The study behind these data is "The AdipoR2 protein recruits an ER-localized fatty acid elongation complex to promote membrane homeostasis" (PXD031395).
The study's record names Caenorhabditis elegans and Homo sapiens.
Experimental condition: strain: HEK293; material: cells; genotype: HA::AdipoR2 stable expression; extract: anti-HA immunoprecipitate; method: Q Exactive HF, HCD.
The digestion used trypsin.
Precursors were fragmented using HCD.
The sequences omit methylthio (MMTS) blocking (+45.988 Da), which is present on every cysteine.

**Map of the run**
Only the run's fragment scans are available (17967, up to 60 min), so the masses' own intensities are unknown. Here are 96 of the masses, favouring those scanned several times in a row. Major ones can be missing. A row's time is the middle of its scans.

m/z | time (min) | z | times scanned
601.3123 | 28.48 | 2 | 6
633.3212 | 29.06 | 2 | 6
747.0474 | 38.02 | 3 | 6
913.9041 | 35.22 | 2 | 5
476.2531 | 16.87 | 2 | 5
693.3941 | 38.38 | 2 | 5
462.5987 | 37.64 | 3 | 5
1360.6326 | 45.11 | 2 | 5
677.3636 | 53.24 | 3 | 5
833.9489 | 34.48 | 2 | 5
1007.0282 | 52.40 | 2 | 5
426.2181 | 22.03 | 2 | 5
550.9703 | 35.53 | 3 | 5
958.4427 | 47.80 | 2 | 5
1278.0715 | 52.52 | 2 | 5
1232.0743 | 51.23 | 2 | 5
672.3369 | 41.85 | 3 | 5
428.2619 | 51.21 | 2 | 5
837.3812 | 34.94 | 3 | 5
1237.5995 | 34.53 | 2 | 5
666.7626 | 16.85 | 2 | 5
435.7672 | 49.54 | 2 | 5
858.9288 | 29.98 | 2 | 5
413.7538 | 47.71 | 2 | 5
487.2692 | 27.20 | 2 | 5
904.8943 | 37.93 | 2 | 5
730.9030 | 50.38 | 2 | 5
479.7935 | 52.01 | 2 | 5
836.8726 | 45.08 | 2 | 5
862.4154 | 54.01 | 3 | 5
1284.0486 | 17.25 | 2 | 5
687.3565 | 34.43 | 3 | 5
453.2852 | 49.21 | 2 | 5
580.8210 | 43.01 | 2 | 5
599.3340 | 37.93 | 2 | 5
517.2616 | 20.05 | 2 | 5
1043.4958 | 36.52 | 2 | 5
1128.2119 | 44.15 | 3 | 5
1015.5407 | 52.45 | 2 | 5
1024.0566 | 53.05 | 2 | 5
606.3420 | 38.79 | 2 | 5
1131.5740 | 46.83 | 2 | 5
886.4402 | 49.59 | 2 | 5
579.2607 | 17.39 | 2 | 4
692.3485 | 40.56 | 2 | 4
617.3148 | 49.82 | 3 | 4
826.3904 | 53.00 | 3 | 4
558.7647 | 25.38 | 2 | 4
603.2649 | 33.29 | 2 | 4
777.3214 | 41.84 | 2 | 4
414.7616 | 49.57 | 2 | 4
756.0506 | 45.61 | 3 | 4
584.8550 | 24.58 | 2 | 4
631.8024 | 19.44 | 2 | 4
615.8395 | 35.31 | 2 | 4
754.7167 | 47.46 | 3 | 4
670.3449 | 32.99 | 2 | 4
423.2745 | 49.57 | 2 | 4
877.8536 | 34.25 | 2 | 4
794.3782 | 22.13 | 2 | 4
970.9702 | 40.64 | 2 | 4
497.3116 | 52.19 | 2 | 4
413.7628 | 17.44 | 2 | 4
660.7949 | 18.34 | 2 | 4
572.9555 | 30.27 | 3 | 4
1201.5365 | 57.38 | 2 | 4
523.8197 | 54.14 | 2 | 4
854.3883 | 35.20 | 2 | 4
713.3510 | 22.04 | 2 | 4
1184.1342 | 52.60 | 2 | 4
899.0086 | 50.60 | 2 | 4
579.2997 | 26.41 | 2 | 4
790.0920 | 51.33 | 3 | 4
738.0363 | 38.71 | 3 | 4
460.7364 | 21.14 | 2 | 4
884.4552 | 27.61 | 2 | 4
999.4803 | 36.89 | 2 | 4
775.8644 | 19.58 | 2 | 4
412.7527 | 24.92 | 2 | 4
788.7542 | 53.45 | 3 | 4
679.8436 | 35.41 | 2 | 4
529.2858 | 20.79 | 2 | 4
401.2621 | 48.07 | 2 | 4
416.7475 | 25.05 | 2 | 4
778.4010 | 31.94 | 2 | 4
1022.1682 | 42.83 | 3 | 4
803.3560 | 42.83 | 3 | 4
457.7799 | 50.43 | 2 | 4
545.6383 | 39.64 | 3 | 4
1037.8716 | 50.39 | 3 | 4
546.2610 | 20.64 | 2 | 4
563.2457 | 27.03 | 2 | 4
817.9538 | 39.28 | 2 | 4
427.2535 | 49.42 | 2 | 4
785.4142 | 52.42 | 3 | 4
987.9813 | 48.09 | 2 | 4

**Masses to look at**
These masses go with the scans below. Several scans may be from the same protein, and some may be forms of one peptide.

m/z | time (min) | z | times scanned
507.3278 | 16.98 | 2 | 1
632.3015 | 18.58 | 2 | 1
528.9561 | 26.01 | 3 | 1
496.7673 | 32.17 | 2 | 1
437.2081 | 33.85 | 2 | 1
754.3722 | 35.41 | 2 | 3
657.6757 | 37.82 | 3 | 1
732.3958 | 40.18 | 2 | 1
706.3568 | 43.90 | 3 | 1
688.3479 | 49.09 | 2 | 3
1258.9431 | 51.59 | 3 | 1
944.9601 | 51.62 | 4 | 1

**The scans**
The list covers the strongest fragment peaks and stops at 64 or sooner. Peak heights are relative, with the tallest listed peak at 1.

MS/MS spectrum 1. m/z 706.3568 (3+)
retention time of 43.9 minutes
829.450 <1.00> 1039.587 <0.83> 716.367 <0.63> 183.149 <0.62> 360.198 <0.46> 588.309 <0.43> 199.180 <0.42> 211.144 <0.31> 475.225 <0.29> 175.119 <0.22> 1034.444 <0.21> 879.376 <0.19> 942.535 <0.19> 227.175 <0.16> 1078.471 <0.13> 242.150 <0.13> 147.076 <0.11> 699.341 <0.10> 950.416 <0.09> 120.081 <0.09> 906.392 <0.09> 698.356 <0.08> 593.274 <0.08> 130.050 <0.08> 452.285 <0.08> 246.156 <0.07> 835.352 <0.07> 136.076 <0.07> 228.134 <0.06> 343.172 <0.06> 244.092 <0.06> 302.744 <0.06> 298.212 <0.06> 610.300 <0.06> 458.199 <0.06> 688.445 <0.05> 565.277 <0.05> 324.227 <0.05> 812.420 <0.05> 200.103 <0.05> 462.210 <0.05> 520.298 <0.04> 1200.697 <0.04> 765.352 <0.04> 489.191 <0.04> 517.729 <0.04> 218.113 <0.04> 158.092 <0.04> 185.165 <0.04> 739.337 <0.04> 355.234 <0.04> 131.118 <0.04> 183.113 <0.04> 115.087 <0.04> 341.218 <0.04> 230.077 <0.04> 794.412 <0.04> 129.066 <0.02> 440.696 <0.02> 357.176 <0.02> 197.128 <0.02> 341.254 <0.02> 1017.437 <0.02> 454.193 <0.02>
Assignments: y1 175.119; y2 246.156; y3 360.198; y4 475.225; y5 588.309; y6 716.367; y7 829.450; y8 942.535; y9 1039.587; y9^2+ 520.298; b2 227.175; b3 298.212; b8 879.376; b9 950.416; b10 1078.471; y1-17 158.092; y3-17 343.172; y4-17 458.199; y6-18 698.356; y6-17 699.341; y7-17 812.420; b5-18 452.285; a2 199.180; int(PI-28) 183.149; int(AQ) 200.103; int(PI) 211.144; int(DN) 230.077; int(LQ) 242.150; int(PIL) 324.227; int(ILQ) 355.234; int(QID) 357.176
Sequence: IIAATIENAQPILQIDNAR with an iron(III) ion in place of three protons (+52.911 Da); the site is not settled, 90%
Protein: Keratin, type I cytoskeletal 16 (KRT16, P08779) (or a close relative), a common contaminant

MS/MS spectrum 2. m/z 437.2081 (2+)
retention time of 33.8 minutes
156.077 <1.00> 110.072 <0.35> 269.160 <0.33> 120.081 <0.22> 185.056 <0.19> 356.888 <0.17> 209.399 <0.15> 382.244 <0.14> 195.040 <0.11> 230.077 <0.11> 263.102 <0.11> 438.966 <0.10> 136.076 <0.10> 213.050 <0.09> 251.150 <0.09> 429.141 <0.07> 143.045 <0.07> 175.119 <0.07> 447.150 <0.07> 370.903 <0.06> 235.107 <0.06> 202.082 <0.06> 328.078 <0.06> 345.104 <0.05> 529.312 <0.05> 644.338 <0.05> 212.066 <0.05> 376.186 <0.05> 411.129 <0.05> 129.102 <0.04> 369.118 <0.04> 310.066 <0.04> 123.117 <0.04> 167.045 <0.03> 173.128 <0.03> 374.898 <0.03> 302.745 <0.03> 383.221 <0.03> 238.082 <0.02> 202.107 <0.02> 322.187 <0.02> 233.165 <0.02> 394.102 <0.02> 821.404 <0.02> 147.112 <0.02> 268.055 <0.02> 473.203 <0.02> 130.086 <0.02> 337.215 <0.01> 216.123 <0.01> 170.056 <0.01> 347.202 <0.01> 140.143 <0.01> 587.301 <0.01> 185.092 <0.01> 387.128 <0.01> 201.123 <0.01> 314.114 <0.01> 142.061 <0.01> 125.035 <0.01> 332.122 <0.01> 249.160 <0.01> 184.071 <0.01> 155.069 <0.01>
Assignments: y1 156.077; y2 269.160; y3 382.244; y4 529.312; y5 644.338; b2 230.077; b3 345.104; y2-18 251.150; b2-18 212.066; b2-17 213.050; b3-17 328.078; a2 202.082; int(DF-28) 235.107; int(DF) 263.102; int(DFL) 376.186; imm(H) 110.072; imm(F) 120.081
Sequence: DNDFLLH, 98%
Protein: Adiponectin receptor protein 2 (ADIPOR2, Q86V24)

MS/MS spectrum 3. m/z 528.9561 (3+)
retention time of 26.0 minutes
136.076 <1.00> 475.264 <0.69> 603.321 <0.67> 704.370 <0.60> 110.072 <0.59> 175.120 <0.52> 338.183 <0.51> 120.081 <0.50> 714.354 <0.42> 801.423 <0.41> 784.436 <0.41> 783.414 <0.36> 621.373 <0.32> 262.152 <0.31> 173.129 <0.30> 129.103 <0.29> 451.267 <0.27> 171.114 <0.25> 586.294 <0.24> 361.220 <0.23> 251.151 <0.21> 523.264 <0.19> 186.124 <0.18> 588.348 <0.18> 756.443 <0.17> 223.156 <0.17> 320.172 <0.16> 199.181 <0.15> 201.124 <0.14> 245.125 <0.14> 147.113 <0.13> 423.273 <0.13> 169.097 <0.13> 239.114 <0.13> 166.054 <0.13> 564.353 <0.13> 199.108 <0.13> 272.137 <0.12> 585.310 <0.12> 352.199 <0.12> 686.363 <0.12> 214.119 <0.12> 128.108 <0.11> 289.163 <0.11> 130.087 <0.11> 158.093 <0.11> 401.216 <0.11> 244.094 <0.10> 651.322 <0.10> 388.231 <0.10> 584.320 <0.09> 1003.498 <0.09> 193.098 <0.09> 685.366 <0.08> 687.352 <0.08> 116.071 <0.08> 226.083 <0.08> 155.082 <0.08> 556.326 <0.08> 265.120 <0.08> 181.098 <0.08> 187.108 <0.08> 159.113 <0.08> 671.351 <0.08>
Assignments: y1 175.120; y2 262.152; y3 361.220; y4 475.264; y5 603.321; y6 704.370; y7 801.423; y7^2+ 401.216; b2 201.124; b3 338.183; b4 451.267; b5 564.353; b6 621.373; b7 784.436; y1-17 158.093; y2-17 245.125; y5-18 585.310; y5-17 586.294; y6-18 686.363; y7-18 783.414; y9-18 1003.498; b3-18 320.172; a2 173.129; a4 423.273; a7 756.443; int(VS-28) 159.113; int(VS-18) 169.097; int(LG) 171.114; int(PT-18) 181.098; int(NV-28) 186.124; int(VS) 187.108; int(PT) 199.108; int(NV) 214.119; int(HL-28) 223.156; int(TH) 239.114; int(HL) 251.151; int(THL) 352.199; imm(H) 110.072; imm(Y) 136.076
Sequence: VTHLLGYPTQNVSR, 99%
Protein: V-set and immunoglobulin domain-containing protein 8 (VSIG8, P0DPA2) (or a close relative)

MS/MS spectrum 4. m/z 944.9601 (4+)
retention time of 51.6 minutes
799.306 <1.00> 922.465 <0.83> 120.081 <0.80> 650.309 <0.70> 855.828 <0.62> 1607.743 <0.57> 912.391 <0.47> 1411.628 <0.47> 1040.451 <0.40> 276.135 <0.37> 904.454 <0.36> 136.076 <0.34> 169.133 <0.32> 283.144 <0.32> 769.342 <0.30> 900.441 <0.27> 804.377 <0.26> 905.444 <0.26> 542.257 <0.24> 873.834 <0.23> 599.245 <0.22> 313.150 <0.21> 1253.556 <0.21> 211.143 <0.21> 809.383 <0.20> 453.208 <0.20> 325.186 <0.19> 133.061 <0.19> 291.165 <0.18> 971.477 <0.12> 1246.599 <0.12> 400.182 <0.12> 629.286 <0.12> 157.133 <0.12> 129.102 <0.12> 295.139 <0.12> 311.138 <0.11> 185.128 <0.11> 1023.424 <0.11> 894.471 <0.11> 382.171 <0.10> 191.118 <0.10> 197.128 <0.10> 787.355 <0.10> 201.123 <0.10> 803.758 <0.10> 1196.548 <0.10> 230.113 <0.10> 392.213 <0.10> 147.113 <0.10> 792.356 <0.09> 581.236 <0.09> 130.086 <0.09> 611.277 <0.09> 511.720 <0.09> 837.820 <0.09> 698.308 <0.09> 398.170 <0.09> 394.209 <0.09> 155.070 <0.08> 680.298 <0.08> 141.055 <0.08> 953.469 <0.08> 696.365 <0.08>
Assignments: y1 147.113; y3 291.165; y4 392.213; y8 650.309; y9 799.306; y10 912.391; y11 1040.451; y13 1196.548; y14 1253.556; y16 1411.628; y18 1607.743; y18^2+ 804.377; b2 311.138; b3 398.170; b5 599.245; b7 809.383; b8 922.465; y1-18 129.102; y1-17 130.086; y11-17 1023.424; y11-18^2+ 511.720; b5-18 581.236; b7-17 792.356; b8-18 904.454; b8-17 905.444; a2 283.144; a8 894.471; int(AI-28) 157.133; int(PV-28) 169.133; int(AI) 185.128; int(PV) 197.128; int(PI) 211.143; int(SAA) 230.113; int(FQ) 276.135; int(PSQ-18) 295.139; int(PSQ) 313.150; int(NPI) 325.186; int(PSQS) 400.182; int(PSQSAA) 542.257; imm(F) 120.081; imm(Y) 136.076
Sequence: YFSSNPIIPSQSAASSAIAFQPVGTGGVQLCGGGSTGSK isolated at M+2, 90%
Protein: Corneodesmosin (CDSN, Q15517), a common contaminant

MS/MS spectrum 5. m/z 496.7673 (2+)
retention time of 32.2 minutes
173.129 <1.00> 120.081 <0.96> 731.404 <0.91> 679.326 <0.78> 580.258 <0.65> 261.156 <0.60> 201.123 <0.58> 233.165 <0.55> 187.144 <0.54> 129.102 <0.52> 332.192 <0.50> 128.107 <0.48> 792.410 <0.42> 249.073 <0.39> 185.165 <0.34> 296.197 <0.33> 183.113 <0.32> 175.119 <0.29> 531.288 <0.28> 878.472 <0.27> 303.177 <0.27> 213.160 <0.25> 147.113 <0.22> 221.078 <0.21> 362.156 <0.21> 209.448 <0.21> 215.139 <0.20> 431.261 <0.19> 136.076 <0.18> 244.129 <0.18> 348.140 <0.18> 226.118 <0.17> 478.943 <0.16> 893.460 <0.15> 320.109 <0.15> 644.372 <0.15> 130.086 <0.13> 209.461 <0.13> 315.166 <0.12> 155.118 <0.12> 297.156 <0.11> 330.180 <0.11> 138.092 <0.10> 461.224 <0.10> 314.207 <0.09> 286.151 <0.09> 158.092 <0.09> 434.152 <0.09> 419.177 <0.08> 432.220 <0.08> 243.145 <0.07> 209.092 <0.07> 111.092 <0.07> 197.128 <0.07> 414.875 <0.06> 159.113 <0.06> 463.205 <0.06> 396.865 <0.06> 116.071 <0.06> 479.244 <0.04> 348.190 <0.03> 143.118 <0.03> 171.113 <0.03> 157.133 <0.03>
Assignments: y1 147.113; y2 261.156; y3 332.192; y4 431.261; y5 580.258; y6 679.326; y7 792.410; y8 893.460; b2 201.123; b3 314.207; y1-18 129.102; y1-17 130.086; y2-18 243.145; y2-17 244.129; y3-17 315.166; b2-18 183.113; b3-18 296.197; a2 173.129; int(CVA) 320.109; int(VCV) 348.140; int(IVC) 362.156; int(VCVA) 419.177; int(CVAN) 434.152; int(IVCV) 461.224; int(TIVC) 463.205
Sequence: VTIVCVANK, 99%

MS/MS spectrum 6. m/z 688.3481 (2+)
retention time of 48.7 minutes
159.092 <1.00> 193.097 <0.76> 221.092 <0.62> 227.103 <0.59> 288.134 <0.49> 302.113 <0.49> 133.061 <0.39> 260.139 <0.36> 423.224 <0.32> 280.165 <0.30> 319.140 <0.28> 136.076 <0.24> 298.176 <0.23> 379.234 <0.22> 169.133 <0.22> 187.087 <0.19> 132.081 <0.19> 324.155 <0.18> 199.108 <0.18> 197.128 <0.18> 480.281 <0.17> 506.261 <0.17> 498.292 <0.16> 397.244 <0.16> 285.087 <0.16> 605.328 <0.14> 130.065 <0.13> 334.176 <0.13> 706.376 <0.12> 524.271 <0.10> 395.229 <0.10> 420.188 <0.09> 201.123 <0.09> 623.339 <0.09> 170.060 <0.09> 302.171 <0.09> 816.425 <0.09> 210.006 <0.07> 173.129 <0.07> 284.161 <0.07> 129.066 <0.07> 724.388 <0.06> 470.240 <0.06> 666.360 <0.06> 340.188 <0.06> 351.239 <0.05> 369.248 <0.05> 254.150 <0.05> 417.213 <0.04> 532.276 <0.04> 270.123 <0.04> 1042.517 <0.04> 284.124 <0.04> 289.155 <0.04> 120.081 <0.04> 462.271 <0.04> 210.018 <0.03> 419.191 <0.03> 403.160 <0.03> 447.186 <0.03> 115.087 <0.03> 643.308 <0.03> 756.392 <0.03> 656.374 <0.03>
Assignments: y1 133.061; y2 319.140; y3 420.188; y7 816.425; y9 1042.517; b2 221.092; b3 334.176; b7 756.392; y2-17 302.113; y3-17 403.160; a2 193.097; int(PVT-18) 280.165; int(TVT-18) 284.161; int(PVT) 298.176; int(TVT) 302.171; int(PEP) 324.155; int(LPE) 340.188; int(PVTV) 397.244; int(PEPV) 423.224; int(PVTVT) 498.292; int(PEPVT) 524.271; int(PEPVTV) 623.339; imm(Y) 136.076; imm(W) 159.092
Sequence: GYLPEPVTVTWN, 99%

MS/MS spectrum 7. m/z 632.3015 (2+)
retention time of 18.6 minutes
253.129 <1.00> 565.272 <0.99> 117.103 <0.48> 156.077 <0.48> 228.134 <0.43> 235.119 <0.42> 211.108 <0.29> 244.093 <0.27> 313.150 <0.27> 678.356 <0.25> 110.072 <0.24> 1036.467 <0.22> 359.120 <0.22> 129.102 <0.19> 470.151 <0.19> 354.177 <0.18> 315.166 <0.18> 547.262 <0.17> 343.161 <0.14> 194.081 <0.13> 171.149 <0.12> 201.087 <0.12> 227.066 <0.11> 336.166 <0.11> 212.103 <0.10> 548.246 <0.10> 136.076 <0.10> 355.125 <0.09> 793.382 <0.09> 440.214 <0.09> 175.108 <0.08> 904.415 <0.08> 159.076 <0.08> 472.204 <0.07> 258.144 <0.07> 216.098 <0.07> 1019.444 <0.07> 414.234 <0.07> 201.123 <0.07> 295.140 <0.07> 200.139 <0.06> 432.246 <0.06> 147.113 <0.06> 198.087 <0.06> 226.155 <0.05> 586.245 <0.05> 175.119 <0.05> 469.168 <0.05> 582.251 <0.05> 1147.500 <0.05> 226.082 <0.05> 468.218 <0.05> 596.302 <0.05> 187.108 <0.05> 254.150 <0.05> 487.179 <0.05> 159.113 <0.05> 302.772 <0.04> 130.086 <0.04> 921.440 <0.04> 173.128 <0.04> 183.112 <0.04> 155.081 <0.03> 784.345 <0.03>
Assignments: y1 156.077; y2 253.129; y3 354.177; y4 468.218; y5 565.272; y6 678.356; y7 793.382; y8 921.440; y9 1036.467; b2 228.134; b3 343.161; b5 586.245; y2-18 235.119; y3-18 336.166; y5-18 547.262; y5-17 548.246; y8-17 904.415; y9-17 1019.444; y10-17 1147.500; b2-17 211.108; a2 200.139; a3 315.166; int(NT-18) 198.087; int(PN) 212.103; int(NT) 216.098; int(QD) 244.093; int(PNT-18) 295.140; int(PNT) 313.150; int(DQD) 359.120; int(DLPN) 440.214; int(DQDL) 472.204; int(QDQD) 487.179; imm(H) 110.072
Sequence: VQDQDLPNTPH, 99%
Protein: Desmocollin-1 (DSC1, Q08554), a common contaminant

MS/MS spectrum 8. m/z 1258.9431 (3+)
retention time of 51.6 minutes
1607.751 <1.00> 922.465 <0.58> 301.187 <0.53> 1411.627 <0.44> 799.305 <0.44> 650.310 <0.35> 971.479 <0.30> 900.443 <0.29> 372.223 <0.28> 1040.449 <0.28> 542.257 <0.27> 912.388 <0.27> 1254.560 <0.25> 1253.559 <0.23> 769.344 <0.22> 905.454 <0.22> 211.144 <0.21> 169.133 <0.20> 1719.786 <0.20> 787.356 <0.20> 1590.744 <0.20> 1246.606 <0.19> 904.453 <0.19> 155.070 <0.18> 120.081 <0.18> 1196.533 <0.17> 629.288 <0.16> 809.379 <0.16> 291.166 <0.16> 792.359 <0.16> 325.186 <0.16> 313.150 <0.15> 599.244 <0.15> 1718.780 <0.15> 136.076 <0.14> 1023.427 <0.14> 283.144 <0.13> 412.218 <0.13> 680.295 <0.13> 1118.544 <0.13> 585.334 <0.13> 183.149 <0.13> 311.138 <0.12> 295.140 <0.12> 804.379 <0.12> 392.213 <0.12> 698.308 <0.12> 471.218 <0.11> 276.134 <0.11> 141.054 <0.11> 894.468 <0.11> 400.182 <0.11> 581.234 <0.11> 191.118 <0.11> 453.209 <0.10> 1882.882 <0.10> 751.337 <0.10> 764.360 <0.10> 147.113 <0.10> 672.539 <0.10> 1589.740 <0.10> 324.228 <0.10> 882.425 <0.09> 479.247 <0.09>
Assignments: y1 147.113; y3 291.166; y4 392.213; y5 479.247; y8 650.310; y9 799.305; y10 912.388; y11 1040.449; y13 1196.533; y14 1253.559; y16 1411.627; y18 1607.751; y18^2+ 804.379; y20 1882.882; b2 311.138; b5 599.244; b7 809.379; b8 922.465; y11-17 1023.427; y18-18 1589.740; y19-17 1718.780; b5-18 581.234; b7-17 792.359; b8-18 904.453; a2 283.144; a8 894.468; int(PI-28) 183.149; int(PI) 211.144; int(FQ) 276.134; int(PSQ-18) 295.140; int(PSQ) 313.150; int(PII) 324.228; int(NPI) 325.186; int(PSQS) 400.182; int(SNPI) 412.218; int(PSQSA) 471.218; int(PSQSAA) 542.257; imm(F) 120.081; imm(Y) 136.076; y14 isotope 1254.560; y19-17 isotope 1719.786
Sequence: YFSSNPIIPSQSAASSAIAFQPVGTGGVQLCGGGSTGSK, 90%
Protein: Corneodesmosin (CDSN, Q15517), a common contaminant

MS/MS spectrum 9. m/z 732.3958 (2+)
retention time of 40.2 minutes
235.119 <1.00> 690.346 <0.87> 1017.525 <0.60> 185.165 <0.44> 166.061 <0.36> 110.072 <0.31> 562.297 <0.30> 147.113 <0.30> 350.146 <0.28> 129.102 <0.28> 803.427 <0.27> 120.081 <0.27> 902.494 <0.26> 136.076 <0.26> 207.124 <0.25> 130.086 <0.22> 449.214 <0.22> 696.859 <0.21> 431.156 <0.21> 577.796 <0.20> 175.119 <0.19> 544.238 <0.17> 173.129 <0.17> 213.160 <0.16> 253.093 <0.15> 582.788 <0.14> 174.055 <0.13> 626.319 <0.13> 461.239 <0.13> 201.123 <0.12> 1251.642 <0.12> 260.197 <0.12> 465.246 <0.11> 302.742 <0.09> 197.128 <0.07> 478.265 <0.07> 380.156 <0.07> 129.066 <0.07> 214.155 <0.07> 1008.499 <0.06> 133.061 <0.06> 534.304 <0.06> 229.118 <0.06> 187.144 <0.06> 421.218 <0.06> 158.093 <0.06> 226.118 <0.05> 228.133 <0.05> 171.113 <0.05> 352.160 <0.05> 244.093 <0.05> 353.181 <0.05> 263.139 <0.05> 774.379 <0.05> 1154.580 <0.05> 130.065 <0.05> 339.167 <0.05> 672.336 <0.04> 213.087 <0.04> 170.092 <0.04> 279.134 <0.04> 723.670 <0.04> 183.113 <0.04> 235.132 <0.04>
Assignments: y1 147.113; y2 260.197; y3 478.265; y5 690.346; y6 803.427; y7 902.494; y8 1017.525; y9 1154.580; y9^2+ 577.796; y10 1251.642; y10^2+ 626.319; b2 213.160; b5 562.297; y1-18 129.102; y1-17 130.086; y3-17 461.239; y5-18 672.336; a2 185.165; a5 534.304; int(PH-28) 207.124; int(PD) 213.087; int(PH) 235.119; int(HD) 253.093; int(PHD) 350.146; int(HDV) 352.160; int(PDW[Dioxidation]) 431.156; int(PHDV) 449.214; int(HDVL) 465.246; int(LPDW[Dioxidation]) 544.238; imm(H) 110.072
Sequence: VIPHDVLPDW[Dioxidation]LK, 90%
Protein: Adiponectin receptor protein 2 (ADIPOR2, Q86V24)

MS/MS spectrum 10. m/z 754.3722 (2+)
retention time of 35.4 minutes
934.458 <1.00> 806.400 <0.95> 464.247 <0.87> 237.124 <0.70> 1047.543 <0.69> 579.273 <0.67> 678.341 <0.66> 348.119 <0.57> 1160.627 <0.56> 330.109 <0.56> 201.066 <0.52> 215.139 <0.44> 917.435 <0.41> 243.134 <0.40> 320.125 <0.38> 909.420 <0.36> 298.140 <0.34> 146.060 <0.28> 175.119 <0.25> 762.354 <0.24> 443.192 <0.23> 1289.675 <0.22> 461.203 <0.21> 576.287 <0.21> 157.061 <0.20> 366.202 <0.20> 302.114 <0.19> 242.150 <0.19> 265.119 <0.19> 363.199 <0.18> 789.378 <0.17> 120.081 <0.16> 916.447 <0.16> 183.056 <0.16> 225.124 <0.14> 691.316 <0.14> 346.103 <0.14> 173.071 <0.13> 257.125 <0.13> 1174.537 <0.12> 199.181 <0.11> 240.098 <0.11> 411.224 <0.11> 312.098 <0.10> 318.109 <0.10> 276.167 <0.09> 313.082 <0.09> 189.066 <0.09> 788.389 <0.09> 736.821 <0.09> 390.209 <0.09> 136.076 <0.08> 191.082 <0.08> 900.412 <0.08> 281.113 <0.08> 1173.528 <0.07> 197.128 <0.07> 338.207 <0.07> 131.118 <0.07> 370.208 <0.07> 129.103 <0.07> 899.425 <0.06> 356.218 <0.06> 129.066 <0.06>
Assignments: y8 934.458; y9 1047.543; y10 1160.627; y11 1289.675; b3 348.119; b4 461.203; y1-18 129.103; y3-17 390.209; y8-18 916.447; y8-17 917.435; b2-18 201.066; b3-18 330.109; b4-18 443.192; a2 191.082; a3 320.125; int(T[Formyl]LI-18) 338.207; int(T[Formyl]LI) 356.218
Sequence: MST[Formyl]LISDPLDIM[Oxidation]K, 35% / another sequence or form, 65%
Protein: Globin family profile domain-containing protein (CELE_F09E10.5, Q19248, Caenorhabditis elegans), if the peptide is right

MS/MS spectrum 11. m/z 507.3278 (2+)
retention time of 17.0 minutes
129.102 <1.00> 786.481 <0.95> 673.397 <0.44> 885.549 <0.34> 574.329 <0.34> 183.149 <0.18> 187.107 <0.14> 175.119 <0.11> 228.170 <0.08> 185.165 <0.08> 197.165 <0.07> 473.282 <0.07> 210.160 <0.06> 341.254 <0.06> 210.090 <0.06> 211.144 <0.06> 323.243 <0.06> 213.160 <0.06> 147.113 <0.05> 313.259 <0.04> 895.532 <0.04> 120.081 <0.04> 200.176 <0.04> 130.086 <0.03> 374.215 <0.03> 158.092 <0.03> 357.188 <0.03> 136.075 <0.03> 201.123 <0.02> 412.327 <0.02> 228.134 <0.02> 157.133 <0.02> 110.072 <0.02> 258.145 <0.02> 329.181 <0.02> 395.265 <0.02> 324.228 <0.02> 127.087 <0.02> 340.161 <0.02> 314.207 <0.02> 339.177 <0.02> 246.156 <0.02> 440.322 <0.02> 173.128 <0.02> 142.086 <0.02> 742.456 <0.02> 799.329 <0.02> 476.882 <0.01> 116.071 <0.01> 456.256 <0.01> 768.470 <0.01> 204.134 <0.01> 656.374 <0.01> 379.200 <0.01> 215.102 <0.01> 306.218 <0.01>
Assignments: y1 175.119; y2 246.156; y3 374.215; y4 473.282; y5 574.329; y6 673.397; y7 786.481; y8 885.549; b2 228.170; b3 341.254; b4 440.322; y1-17 158.092; y3-17 357.188; y4-17 456.256; y6-17 656.374; y7-18 768.470; b2-18 210.160; b2-17 211.144; b3-18 323.243; b3-17 324.228; a2 200.176; a3 313.259; a4 412.327; int(VT-28) 173.128; int(VI-28) 185.165; int(VT) 201.123; int(VI) 213.160; int(VQ) 228.134; int(IVT) 314.207; int(TVQ) 329.181
Sequence: KVIVTVQAR, 99%
Protein: V-set and immunoglobulin domain-containing protein 8 (VSIG8, P0DPA2)

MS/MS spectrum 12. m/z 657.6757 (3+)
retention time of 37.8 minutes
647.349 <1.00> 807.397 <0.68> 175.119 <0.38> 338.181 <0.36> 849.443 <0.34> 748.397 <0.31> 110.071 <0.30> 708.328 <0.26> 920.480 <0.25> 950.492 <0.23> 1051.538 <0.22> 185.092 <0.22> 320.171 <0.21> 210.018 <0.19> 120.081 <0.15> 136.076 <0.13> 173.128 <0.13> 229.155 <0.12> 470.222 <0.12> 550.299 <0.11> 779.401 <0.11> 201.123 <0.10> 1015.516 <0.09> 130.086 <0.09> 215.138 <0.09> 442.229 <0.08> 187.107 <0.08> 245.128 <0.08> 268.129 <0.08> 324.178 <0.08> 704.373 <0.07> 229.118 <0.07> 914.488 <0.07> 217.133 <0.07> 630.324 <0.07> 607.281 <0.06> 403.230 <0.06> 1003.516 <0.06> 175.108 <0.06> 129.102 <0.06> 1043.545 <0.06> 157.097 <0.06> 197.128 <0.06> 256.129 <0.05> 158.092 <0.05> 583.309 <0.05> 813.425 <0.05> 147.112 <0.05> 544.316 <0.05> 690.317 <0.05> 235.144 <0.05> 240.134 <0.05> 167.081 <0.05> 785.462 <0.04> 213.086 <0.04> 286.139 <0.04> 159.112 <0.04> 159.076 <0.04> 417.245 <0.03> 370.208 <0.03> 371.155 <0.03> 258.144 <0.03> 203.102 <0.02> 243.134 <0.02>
Assignments: y1 175.119; y3 403.230; y4 550.299; y5 647.349; y5^2+ 324.178; y6 748.397; y7 849.443; y8 950.492; y9 1051.538; b2 201.123; b3 338.181; b7 708.328; b8 807.397; b9 920.480; y1-17 158.092; y5-17 630.324; b3-18 320.171; b7-18 690.317; b10-18 1003.516; a2 173.128; a8 779.401; int(GV-28) 129.102; int(GV) 157.097; int(TG) 159.076; int(TT-28) 175.108; int(PD-28) 185.092; int(IT-18) 197.128; int(TT) 203.102; int(PD) 213.086; int(IT) 215.138; int(PF-28) 217.133; int(LD) 229.118; int(TGV-18) 240.134; int(PF) 245.128; int(TGV) 258.144; int(PDTG) 371.155; int(PDTGV) 470.222; int(PDTGVI) 583.309; imm(H) 110.071; imm(F) 120.081
Sequence: SIHPDTGVITTTTPFLDR, 99%
Protein: Desmocollin-1 (DSC1, Q08554), a common contaminant

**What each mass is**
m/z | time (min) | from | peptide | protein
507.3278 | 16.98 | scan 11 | KVIVTVQAR | VSIG8
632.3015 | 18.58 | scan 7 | VQDQDLPNTPH | DSC1, a contaminant
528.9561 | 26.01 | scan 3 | VTHLLGYPTQNVSR | VSIG8 (or a close relative)
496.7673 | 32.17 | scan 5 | VTIVCVANK | -
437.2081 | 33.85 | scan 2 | DNDFLLH | ADIPOR2
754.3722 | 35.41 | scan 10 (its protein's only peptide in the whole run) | MST[Formyl]LISDPLDIM[Oxidation]K (only a guess) | Globin family profile domain-containing protein (Q19248), if the peptide is right (rests on one peptide)
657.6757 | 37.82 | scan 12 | SIHPDTGVITTTTPFLDR | DSC1, a contaminant
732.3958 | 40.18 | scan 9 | VIPHDVLPDW[Dioxidation]LK | ADIPOR2
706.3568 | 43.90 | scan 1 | IIAATIENAQPILQIDNAR with an iron(III) ion in place of three protons (+52.911 Da); the site is not settled | KRT16 (or a close relative), a contaminant
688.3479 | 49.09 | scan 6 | GYLPEPVTVTWN | -
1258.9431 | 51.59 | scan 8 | YFSSNPIIPSQSAASSAIAFQPVGTGGVQLCGGGSTGSK | CDSN, a contaminant
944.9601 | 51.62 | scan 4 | YFSSNPIIPSQSAASSAIAFQPVGTGGVQLCGGGSTGSK isolated at M+2 | CDSN, a contaminant

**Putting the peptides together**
- Scans 2 and 9: 2 peptides of Adiponectin receptor protein 2 (ADIPOR2, Q86V24). These scans cover residues 105-123 of its 386 residues.
- Scans 3 and 11: 2 peptides of V-set and immunoglobulin domain-containing protein 8 (VSIG8, P0DPA2). These scans cover residues 137-145 and 341-354 of its 414 residues. 1 of the peptides could also come from a close relative.
- Scans 7 and 12: 2 peptides of Desmocollin-1 (DSC1, Q08554), a common contaminant. These scans cover residues 295-312 and 377-387 of its 894 residues.